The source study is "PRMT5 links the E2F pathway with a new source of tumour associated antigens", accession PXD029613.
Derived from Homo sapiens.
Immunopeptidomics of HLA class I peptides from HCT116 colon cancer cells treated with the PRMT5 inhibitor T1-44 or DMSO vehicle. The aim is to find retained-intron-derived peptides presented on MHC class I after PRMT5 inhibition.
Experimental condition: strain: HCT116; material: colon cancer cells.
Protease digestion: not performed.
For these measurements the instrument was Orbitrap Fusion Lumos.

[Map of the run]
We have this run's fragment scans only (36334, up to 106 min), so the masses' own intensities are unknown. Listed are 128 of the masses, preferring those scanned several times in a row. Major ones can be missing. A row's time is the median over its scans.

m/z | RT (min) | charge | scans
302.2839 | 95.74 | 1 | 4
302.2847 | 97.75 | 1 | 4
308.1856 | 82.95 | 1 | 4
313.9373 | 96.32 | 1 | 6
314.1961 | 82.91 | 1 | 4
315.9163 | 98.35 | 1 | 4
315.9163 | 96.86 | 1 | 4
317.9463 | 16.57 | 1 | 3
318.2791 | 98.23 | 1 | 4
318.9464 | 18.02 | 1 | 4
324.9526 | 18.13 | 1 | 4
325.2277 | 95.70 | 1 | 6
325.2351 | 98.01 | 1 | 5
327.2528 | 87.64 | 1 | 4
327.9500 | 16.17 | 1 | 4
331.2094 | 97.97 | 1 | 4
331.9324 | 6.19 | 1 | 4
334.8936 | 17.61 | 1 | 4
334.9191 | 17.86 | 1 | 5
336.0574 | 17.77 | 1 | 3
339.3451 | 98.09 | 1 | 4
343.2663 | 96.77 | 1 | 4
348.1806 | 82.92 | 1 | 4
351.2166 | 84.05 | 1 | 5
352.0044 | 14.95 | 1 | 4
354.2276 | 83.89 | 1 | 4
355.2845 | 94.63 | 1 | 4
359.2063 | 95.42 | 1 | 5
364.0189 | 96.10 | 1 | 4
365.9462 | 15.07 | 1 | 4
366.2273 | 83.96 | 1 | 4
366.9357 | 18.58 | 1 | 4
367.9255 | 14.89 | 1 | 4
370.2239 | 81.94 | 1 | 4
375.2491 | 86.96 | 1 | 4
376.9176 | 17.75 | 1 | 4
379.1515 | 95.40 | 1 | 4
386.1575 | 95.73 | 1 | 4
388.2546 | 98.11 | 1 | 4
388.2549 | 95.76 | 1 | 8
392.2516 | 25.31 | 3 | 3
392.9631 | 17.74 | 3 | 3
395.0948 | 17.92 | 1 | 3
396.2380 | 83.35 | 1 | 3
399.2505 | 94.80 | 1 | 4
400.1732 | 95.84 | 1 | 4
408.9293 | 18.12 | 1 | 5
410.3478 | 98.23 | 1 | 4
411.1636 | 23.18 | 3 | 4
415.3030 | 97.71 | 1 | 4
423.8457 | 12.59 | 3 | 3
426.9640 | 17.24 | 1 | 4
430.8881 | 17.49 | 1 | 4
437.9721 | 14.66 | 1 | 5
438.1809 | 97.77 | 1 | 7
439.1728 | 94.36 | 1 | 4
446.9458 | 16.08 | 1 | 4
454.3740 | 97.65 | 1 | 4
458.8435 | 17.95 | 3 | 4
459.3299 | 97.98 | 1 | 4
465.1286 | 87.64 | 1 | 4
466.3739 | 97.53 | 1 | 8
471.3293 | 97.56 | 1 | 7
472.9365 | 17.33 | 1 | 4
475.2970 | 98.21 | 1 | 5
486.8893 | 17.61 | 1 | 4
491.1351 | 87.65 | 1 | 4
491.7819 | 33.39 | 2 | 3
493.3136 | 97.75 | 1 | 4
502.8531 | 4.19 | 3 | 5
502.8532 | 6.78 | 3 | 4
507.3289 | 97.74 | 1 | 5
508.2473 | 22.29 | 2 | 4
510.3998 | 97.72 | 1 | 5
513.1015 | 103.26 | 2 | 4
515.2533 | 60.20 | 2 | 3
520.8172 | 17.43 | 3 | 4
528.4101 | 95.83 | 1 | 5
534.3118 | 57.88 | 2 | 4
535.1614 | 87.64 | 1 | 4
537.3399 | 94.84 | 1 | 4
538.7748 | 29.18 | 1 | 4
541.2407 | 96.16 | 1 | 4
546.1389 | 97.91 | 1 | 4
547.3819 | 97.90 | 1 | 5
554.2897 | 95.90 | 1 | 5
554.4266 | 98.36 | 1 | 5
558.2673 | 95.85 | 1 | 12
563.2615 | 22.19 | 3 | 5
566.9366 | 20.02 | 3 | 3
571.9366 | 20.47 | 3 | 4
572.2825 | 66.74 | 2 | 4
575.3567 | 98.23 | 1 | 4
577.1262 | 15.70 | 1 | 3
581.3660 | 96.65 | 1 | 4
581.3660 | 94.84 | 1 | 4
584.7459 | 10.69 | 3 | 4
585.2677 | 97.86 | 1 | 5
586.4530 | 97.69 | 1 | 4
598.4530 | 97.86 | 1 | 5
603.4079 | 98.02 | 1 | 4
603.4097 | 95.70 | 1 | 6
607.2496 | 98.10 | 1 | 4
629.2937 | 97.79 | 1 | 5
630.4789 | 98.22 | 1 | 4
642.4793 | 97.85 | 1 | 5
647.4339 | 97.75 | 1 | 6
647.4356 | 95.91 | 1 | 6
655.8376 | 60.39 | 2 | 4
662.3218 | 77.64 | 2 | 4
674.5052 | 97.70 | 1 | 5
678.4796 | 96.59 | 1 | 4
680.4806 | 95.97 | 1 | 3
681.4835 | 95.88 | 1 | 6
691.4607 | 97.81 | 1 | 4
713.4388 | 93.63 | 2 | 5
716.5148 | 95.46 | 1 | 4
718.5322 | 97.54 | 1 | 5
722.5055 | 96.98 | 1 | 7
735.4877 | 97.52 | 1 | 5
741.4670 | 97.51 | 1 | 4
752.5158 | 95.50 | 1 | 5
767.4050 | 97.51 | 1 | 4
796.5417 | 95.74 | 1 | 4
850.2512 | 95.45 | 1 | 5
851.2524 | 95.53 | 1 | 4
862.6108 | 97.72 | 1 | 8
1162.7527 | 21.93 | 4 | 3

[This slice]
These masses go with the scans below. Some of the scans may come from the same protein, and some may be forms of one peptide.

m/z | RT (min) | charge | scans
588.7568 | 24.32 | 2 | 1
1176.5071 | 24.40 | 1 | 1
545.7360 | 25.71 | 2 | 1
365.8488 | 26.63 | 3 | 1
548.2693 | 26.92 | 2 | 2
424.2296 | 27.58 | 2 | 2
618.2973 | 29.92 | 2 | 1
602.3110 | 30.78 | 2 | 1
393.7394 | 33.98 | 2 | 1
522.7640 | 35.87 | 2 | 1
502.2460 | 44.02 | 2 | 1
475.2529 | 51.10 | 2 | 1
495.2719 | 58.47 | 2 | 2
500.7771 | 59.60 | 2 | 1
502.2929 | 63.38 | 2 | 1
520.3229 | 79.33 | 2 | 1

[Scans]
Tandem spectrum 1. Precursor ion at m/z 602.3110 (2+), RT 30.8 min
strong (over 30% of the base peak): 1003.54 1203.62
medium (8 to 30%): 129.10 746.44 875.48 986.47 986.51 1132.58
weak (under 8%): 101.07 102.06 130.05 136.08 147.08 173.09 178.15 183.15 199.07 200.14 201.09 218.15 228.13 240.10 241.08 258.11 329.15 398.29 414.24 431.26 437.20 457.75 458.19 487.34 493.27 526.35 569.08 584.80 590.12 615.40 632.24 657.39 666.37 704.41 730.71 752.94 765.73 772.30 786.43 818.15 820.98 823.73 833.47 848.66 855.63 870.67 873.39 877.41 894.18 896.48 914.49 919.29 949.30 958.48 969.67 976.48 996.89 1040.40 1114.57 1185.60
Rank 1: AEQEMQRIKA (prob. 0.99)
Source protein: Merlin (NF2, P35240)
Peak assignments:
1203.62  prec
1003.54  y8
875.48  y7
746.44  y6
1132.58  y9
986.47  b8
986.51  y8-NH3
1114.57  b9
201.09  b2
873.39  b7
615.40  y5
102.06  imm E
173.09  a2
218.15  y2
200.14  y2-H2O
329.15  b3
493.27  y8-H2O 2+
487.34  y4
458.19  b4
958.48  a8
101.07  imm Q
526.35  internal QRIK
398.29  internal RIK
437.20  b7 2+

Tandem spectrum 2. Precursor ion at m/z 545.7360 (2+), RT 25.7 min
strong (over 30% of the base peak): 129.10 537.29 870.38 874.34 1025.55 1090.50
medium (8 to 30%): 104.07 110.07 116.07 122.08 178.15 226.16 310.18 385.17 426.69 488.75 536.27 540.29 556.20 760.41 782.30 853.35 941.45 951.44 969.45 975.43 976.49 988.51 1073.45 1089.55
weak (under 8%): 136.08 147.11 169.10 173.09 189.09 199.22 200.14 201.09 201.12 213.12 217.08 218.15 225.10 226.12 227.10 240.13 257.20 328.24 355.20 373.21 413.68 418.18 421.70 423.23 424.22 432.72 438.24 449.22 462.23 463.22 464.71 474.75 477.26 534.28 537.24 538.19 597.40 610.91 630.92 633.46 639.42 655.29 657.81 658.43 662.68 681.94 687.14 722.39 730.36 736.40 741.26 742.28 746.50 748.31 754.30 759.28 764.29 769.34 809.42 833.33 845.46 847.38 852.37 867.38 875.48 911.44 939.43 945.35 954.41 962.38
Rank 1: KEMEHNTVC (prob. 0.98)
Source protein: Protein SON (SON, P18583)
Peak assignments:
870.38  b7
969.45  b8
941.45  a8
426.69  b7-H2O 2+
110.07  imm H
951.44  b8-H2O
853.35  b7-NH3
385.17  b6 2+
655.29  b5
240.13  b2-H2O
962.38  y8
418.18  y4-H2O
852.37  b7-H2O
945.35  y8-NH3
833.33  y7
769.34  b6

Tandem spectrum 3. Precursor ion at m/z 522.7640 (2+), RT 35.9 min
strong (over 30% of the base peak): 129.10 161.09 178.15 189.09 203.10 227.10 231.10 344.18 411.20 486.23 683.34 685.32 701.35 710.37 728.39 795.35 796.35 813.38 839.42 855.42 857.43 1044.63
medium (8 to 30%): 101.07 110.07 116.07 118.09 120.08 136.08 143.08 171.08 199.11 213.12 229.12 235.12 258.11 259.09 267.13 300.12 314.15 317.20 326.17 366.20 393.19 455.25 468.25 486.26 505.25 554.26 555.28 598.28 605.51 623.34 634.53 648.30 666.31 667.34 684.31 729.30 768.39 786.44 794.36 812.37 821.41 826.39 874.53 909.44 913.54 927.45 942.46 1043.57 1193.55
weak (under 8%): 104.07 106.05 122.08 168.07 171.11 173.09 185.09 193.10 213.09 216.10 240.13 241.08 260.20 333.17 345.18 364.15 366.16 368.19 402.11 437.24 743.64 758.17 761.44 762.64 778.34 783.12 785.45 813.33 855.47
Rank 1: EEKVSQPEV (prob. 0.95)
Source protein: Telomeric repeat-binding factor 2-interacting protein 1 (TERF2IP, Q9NYB0)
Peak assignments:
683.34  b6-H2O
344.18  y3
701.35  b6
231.10  a2
235.12  b4-NH3 2+
468.25  b4-H2O
101.07  imm Q
326.17  y3-H2O
118.09  y1
786.44  y7
229.12  y2-H2O
927.45  b8
555.28  b5-H2O
909.44  b8-H2O
486.26  b4
259.09  b2
241.08  b2-H2O

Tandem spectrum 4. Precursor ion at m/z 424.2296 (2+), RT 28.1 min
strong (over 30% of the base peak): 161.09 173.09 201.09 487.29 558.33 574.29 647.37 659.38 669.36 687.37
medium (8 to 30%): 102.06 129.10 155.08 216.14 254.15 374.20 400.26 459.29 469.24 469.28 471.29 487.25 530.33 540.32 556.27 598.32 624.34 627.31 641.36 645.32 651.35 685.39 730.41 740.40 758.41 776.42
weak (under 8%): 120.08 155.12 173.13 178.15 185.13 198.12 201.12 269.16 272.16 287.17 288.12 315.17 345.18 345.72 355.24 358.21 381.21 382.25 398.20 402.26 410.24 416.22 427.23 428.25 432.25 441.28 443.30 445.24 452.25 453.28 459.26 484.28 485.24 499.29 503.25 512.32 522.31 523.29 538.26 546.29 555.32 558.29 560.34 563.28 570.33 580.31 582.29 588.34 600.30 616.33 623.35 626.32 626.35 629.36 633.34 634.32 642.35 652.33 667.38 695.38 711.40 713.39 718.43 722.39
Rank 1: AESKASLAA (prob. 0.99)
Source protein: MORC family CW-type zinc finger protein 3 (MORC3, Q14149)
Peak assignments:
687.37  b7
647.37  y7
173.09  a2
669.36  b7-H2O
161.09  y2
659.38  a7
201.09  b2
574.29  b6
758.41  b8
556.27  b6-H2O
469.24  b5-H2O
487.25  b5
730.41  a8
216.14  internal SK
740.40  b8-H2O
776.42  y8
102.06  imm E
400.26  internal KASL
374.20  internal SKAS
416.22  b4
287.17  internal SKA
560.34  y6
272.16  y6-NH3 2+
629.36  y7-H2O
269.16  internal SKA-H2O
398.20  b4-H2O
173.13  internal SL-CO
201.12  internal SL
288.12  b3
185.13  internal LA
198.12  internal SK-H2O
459.26  a5
546.29  a6
345.18  internal ESK
432.25  y5

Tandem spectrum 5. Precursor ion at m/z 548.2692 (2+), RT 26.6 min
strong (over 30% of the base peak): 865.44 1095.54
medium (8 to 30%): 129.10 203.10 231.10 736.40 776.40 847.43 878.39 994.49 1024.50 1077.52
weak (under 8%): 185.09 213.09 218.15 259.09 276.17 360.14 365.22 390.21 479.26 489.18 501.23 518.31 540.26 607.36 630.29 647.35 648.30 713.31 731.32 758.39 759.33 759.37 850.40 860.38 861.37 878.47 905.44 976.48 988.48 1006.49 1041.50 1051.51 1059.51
Rank 1: TEEEKNFKA (prob. 0.99)
Source protein: Large ribosomal subunit protein eL13 (RPL13, P26373)
Peak assignments:
1095.54  prec
865.44  y7
203.10  a2
231.10  b2
994.49  y8
847.43  y7-H2O
878.39  b7
736.40  y6
1006.49  b8
976.48  y8-H2O
607.36  y5
218.15  y2
360.14  b3
731.32  b6
479.26  y4
988.48  b8-H2O
850.40  a7
518.31  internal KNFK
489.18  b4
860.38  b7-H2O
861.37  b7-NH3
365.22  y3
713.31  b6-H2O
259.09  internal EE
501.23  internal EEKN
276.17  internal FK
213.09  b2-H2O
390.21  internal KNF

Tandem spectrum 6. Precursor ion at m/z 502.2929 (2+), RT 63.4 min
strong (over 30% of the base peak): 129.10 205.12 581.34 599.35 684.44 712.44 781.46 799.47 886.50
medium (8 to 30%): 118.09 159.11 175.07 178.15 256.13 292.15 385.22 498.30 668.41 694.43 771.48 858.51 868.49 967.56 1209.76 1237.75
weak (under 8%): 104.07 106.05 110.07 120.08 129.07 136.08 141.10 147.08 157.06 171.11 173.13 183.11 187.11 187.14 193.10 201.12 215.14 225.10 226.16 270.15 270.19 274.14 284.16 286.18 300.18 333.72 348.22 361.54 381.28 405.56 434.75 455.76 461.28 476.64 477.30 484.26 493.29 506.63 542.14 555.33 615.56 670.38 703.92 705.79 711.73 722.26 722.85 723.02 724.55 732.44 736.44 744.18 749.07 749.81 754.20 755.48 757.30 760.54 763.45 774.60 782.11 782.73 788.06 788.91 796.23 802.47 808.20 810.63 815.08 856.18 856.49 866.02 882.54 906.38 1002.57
Rank 1: RIDITLSSV (prob. 0.99)
Source protein: Galectin-3-binding protein (LGALS3BP, Q08380)
Peak assignments:
712.44  b6
799.47  b7
781.46  b7-H2O
599.35  b5
886.50  b8
205.12  y2
581.34  b5-H2O
684.44  a6
868.49  b8-H2O
498.30  b4
858.51  a8
118.09  y1
771.48  a7
175.07  internal SS
385.22  b3
292.15  y3
694.43  b6-H2O
300.18  b5 2+
187.11  y2-H2O
183.11  internal LS-H2O
147.08  internal SS-CO
274.14  y3-H2O
493.29  prec-H2O 2+
201.12  internal LS
173.13  internal LS-CO
434.75  b8-H2O 2+
157.06  internal SS-H2O
187.14  internal IT-CO
215.14  internal IT
270.19  b2

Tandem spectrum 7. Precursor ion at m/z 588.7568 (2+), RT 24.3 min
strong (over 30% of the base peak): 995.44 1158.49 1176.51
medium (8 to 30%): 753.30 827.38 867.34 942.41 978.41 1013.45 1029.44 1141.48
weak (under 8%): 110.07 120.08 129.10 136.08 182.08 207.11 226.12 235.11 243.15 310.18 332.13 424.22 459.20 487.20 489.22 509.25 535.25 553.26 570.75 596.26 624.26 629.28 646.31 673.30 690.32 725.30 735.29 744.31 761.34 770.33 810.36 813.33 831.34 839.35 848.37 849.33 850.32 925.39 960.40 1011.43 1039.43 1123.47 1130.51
Rank 1: FSDHHENKY (prob. 0.99)
Source protein: Short transient receptor potential channel 4-associated protein (TRPC4AP, Q8TEL6)
Peak assignments:
1176.51  prec
995.44  b8
978.41  b8-NH3
867.34  b7
1029.44  y8
827.38  y6
753.30  b6
942.41  y7
690.32  y5
120.08  imm F
624.26  b5
489.22  b8-H2O 2+
310.18  y2
459.20  a4
596.26  a5
487.20  b4
424.22  y3
207.11  a2
1011.43  y8-H2O
810.36  y6-NH3
136.08  imm Y
553.26  y4
235.11  b2
725.30  a6
925.39  y7-NH3
243.15  internal NK
839.35  a7
850.32  b7-NH3
509.25  internal HENK
735.29  b6-H2O
182.08  y1
849.33  b7-H2O
673.30  y5-NH3
110.07  imm H
332.13  b3-H2O
535.25  y4-H2O

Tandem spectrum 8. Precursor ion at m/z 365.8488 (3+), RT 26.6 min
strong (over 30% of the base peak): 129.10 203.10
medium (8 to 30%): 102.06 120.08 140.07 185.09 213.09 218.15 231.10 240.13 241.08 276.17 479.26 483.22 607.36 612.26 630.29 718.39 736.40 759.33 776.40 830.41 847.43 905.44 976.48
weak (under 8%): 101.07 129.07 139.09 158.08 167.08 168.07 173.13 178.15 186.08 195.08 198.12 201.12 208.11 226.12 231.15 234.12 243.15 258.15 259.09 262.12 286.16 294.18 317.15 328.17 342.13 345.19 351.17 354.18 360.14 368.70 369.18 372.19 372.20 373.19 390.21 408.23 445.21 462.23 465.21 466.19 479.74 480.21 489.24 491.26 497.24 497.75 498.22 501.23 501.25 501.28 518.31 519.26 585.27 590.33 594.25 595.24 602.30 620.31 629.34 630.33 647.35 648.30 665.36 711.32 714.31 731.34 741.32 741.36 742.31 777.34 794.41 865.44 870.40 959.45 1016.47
The same neutral mass as scan 5, in a different charge state and at about the same time. Recurring here: that scan's b2, b3, y2, y4, y5, y6 and y7.
Rank 1: TEEEKNFKA (prob. 0.99)
Source protein: Large ribosomal subunit protein eL13 (RPL13, P26373)
Peak assignments:
203.10  a2
231.10  b2
976.48  y8-H2O
847.43  y7-H2O
607.36  y5
218.15  y2
213.09  b2-H2O
102.06  imm E
479.26  y4
240.13  y4 2+
718.39  y6-H2O
120.08  imm F
736.40  y6
865.44  y7
518.31  internal KNFK
390.21  internal KNF
201.12  y2-NH3
497.75  y8 2+
462.23  y4-NH3
372.19  internal EKN
519.26  internal EKNF
590.33  y5-NH3
354.18  internal EKN-H2O
360.14  b3
501.23  internal EEKN
368.70  y6 2+
342.13  b3-H2O

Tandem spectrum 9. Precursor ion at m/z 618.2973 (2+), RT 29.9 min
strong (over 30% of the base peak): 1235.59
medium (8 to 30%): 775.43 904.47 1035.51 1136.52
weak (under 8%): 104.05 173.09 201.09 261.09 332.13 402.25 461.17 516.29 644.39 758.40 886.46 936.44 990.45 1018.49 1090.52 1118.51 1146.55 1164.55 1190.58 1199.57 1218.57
Rank 1: AEMEMKNRQV (prob. 0.99)
Source protein: Crooked neck-like protein 1 (CRNKL1, Q9BZJ0)
Peak assignments:
1235.59  prec
1035.51  y8
775.43  y6
904.47  y7
644.39  y5
201.09  b2
1164.55  y9
516.29  y4
1118.51  b9
173.09  a2
461.17  b4
990.45  b8
886.46  y7-H2O
1018.49  y8-NH3
261.09  internal EM
1146.55  y9-H2O
332.13  b3
1090.52  a9
758.40  y6-NH3
402.25  y3
104.05  imm M

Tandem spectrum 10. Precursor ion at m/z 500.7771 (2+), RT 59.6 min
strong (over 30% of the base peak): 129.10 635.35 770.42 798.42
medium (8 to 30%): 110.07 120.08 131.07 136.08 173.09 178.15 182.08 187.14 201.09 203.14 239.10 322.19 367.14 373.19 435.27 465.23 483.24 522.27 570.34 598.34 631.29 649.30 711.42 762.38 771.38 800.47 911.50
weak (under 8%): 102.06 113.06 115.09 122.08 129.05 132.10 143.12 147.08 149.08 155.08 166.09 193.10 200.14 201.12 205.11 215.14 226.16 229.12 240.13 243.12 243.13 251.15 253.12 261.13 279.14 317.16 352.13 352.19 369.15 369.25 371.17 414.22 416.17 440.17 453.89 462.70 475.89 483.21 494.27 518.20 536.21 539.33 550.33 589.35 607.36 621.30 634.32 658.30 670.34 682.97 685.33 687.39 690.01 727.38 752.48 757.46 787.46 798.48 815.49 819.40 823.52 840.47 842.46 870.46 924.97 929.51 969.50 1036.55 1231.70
Rank 1: AEIAHLYIA (prob. 0.98)
Source protein: Kinesin-like protein KIF20B (KIF20B, Q96Q89)
Peak assignments:
798.42  b7
770.42  a7
635.35  b6
136.08  imm Y
173.09  a2
522.27  b5
201.09  b2
911.50  b8
110.07  imm H
322.19  internal IAH
800.47  y7
203.14  y2
435.27  internal IAHL
607.36  a6
687.39  y6
102.06  imm E
414.22  internal HLY
929.51  y8
494.27  a5

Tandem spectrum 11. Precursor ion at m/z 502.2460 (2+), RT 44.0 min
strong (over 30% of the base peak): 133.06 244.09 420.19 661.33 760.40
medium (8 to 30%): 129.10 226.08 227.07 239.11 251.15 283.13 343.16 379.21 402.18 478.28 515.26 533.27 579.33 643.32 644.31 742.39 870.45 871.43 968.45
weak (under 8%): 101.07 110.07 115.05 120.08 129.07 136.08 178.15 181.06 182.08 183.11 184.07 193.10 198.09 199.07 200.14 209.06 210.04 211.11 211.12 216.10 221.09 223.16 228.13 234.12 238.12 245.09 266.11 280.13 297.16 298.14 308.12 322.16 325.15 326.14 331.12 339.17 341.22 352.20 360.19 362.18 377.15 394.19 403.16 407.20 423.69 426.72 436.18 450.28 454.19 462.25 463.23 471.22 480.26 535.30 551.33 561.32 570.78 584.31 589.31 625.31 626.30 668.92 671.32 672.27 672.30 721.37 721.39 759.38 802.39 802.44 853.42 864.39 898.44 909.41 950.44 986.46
Rank 1: DQVQIHTY (prob. 0.99)
Source protein: Peptidyl-prolyl cis-trans isomerase FKBP9 (FKBP9, O95302)
Peak assignments:
760.40  y6
244.09  b2
420.19  y3
661.33  y5
644.31  y5-NH3
742.39  y6-H2O
643.32  y5-H2O
533.27  y4
227.07  b2-NH3
402.18  y3-H2O
478.28  internal VQIH
871.43  y7-NH3
251.15  internal IH
515.26  y4-H2O
343.16  b3
226.08  b2-H2O
379.21  internal QIH
870.45  y7-H2O
239.11  internal HT
283.13  y2
216.10  a2
110.07  imm H
480.26  internal QIHT
136.08  imm Y
228.13  internal QV
352.20  internal IHT
471.22  b4
182.08  y1
326.14  b3-NH3
325.15  b3-H2O
454.19  b4-NH3
721.37  b6
223.16  internal IH-CO
101.07  imm Q
584.31  b5
341.22  internal VQI
200.14  internal QV-CO
322.16  y5-H2O 2+
211.12  internal HT-CO

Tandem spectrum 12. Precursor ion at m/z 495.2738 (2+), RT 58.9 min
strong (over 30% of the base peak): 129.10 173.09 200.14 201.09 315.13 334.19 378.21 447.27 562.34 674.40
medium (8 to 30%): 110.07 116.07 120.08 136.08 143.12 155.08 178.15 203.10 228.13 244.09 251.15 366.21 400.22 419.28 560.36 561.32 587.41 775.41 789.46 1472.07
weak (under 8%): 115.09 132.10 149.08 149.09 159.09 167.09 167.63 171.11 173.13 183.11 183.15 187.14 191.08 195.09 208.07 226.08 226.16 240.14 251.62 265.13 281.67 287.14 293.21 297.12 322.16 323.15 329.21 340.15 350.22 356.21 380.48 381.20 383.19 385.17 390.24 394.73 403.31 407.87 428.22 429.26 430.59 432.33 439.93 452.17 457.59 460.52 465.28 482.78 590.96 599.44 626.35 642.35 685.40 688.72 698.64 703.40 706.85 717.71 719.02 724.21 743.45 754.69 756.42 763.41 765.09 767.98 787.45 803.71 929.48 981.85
Rank 1: AENIPVHLP (prob. 0.99)
Source protein: Lysine-specific demethylase 5C (KDM5C, P41229)
Peak assignments:
562.34  y5
315.13  b3
447.27  y4-H2O
201.09  b2
334.19  internal PVH
173.09  a2
789.46  y7
400.22  a4
110.07  imm H
366.21  y3
116.07  y1
428.22  b4
281.67  y5 2+
465.28  y4
350.22  internal VHL
287.14  a3
297.12  b3-H2O
381.20  b7 2+

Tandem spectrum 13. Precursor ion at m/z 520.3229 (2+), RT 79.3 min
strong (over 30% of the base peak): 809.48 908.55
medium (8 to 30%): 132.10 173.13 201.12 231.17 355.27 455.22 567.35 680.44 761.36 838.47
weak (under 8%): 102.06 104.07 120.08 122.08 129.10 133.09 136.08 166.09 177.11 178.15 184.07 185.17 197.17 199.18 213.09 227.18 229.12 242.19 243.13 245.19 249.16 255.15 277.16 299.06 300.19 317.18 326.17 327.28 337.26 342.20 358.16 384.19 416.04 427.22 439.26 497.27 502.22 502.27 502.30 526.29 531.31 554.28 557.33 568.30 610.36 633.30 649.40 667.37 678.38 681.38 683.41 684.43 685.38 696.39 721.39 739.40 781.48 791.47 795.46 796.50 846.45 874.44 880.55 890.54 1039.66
Rank 1: KLLPDLEVL (prob. 0.95)
Source protein: Envoplakin (EVPL, Q92817)
Peak assignments:
809.48  b7
908.55  b8
132.10  y1
680.44  b6
455.22  internal PDLE
231.17  y2
355.27  b3
201.12  internal DL-CO
567.35  b5
554.28  internal PDLEV
880.55  a8
781.48  a7
685.38  y6
791.47  b7-H2O
102.06  imm E
326.17  internal LPD
667.37  y6-H2O
229.12  internal DL
890.54  b8-H2O
337.26  b3-H2O
213.09  internal PD
199.18  internal LL-CO
243.13  internal LE
342.20  y3-H2O
242.19  b2
227.18  internal LL
358.16  internal DLE
439.26  internal LLPD
327.28  a3

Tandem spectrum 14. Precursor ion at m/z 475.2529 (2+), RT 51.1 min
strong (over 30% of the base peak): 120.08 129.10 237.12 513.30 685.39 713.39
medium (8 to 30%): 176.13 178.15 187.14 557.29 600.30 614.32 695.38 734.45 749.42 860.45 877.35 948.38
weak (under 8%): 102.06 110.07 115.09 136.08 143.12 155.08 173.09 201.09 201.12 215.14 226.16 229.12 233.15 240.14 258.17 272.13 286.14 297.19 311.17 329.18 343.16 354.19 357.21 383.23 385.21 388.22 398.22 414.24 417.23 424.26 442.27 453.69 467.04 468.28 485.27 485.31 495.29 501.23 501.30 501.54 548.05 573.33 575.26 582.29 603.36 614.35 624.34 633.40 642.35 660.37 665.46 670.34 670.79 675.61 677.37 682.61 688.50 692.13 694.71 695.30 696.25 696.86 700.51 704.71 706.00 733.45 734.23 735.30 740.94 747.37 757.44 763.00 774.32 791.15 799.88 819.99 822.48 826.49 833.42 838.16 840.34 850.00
Rank 1: AEKIDGVFA (prob. 0.99)
Source protein: Replication factor C subunit 4 (RFC4, P35249)
Peak assignments:
120.08  imm F
713.39  b7
237.12  y2
685.39  a7
614.32  b6
749.42  y7
557.29  b5
860.45  b8
695.38  b7-H2O
173.09  a2
357.21  internal KID
201.09  b2
442.27  b4
385.21  internal IDGV
102.06  imm E
272.13  internal DGV
424.26  b4-H2O
329.18  b3
414.24  internal KIDG
229.12  internal ID
286.14  internal IDG
311.17  b3-H2O
201.12  internal ID-CO

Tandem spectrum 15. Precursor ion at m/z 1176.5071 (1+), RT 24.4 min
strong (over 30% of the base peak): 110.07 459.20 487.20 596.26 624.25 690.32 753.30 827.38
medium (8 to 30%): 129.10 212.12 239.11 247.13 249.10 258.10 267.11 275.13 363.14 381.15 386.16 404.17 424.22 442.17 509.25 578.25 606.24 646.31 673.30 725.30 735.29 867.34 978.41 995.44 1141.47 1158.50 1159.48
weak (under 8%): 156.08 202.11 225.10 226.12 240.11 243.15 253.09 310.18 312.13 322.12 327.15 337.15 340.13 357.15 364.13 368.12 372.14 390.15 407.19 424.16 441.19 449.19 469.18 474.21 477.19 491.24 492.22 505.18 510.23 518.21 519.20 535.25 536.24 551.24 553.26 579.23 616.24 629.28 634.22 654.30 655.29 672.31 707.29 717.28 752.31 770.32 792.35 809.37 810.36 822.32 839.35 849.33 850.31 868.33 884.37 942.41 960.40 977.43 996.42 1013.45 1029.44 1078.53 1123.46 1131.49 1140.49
Same neutral mass as scan 7, at another charge and at about the same time. Shared peaks include scan 7's b8, y2, y3, y4, y5, y6, y7 and y8.
Rank 1: FSDHHENKY (prob. 0.99)
Source protein: Short transient receptor potential channel 4-associated protein (TRPC4AP, Q8TEL6)
Peak assignments:
596.26  a5
624.25  b5
753.30  b6
459.20  a4
487.20  b4
690.32  y5
110.07  imm H
827.38  y6
267.11  internal HE
275.13  internal HH
867.34  b7
509.25  internal HENK
995.44  b8
725.30  a6
1159.48  prec-NH3
363.14  internal HEN-H2O
735.29  b6-H2O
381.15  internal HEN
386.16  internal HHE-H2O
1158.50  prec-H2O
673.30  y5-NH3
606.24  b5-H2O
424.22  y3
978.41  b8-NH3
404.17  internal HHE
239.11  internal HE-CO
249.10  internal HE-H2O
247.13  internal HH-CO
849.33  b7-H2O
225.10  internal DH-CO
810.36  y6-NH3
839.35  a7
977.43  b8-H2O
553.26  y4
469.18  b4-H2O
518.21  internal HHEN
340.13  internal SDH
243.15  internal NK
390.15  internal DHH
535.25  y4-H2O
1029.44  y8
477.19  internal SDHH
519.20  internal DHHE
942.41  y7
672.31  y5-H2O
253.09  internal DH
310.18  y2
850.31  b7-NH3
536.24  y4-NH3
322.12  internal SDH-H2O
809.37  y6-H2O

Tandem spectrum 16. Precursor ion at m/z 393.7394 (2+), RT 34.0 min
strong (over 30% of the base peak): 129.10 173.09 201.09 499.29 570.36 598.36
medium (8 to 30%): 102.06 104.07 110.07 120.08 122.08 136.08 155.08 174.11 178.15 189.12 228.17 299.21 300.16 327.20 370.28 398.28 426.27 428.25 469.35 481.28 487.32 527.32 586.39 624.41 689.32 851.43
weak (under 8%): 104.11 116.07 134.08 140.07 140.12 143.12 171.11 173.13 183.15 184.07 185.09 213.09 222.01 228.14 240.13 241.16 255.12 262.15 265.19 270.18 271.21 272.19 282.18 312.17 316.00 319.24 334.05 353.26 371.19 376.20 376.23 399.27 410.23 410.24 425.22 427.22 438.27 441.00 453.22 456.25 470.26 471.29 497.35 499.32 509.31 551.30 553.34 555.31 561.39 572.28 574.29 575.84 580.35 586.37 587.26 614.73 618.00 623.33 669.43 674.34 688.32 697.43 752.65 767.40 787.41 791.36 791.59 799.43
Rank 1: AEVKAVVA (prob. 0.99)
Source protein: Ankyrin repeat domain-containing protein SOWAHB (SOWAHB, A6NEL2)
Peak assignments:
598.36  b6
499.29  b5
173.09  a2
570.36  a6
201.09  b2
398.28  internal VKAV
299.21  internal VKA
481.28  b5-H2O
428.25  b4
586.39  y6
102.06  imm E
189.12  y2
300.16  b3
487.32  y5
697.43  b7
410.24  b4-H2O
669.43  a7
580.35  b6-H2O
171.11  y2-H2O
471.29  a5
270.18  y3-H2O

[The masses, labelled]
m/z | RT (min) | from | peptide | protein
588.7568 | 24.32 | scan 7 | FSDHHENKY | TRPC4AP
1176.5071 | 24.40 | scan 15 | FSDHHENKY | TRPC4AP
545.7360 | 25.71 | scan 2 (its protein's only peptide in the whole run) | KEMEHNTVC | SON (rests on one peptide)
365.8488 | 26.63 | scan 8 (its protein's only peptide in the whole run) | TEEEKNFKA | RPL13 (rests on one peptide)
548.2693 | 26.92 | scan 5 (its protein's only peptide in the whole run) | TEEEKNFKA | RPL13 (rests on one peptide)
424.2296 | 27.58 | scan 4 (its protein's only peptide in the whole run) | AESKASLAA | MORC3 (rests on one peptide)
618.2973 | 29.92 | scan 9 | AEMEMKNRQV | CRNKL1
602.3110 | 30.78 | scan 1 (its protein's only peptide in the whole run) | AEQEMQRIKA | NF2 (rests on one peptide)
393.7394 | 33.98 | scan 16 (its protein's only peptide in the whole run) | AEVKAVVA | SOWAHB (rests on one peptide)
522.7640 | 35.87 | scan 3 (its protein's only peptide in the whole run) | EEKVSQPEV | TERF2IP (rests on one peptide)
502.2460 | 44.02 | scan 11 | DQVQIHTY | FKBP9
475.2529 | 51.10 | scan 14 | AEKIDGVFA | RFC4
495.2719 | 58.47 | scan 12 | AENIPVHLP | KDM5C
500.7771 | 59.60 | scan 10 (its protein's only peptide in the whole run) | AEIAHLYIA | KIF20B (rests on one peptide)
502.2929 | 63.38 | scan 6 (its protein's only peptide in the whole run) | RIDITLSSV | LGALS3BP (rests on one peptide)
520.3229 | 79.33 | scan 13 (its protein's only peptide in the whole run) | KLLPDLEVL | EVPL (rests on one peptide)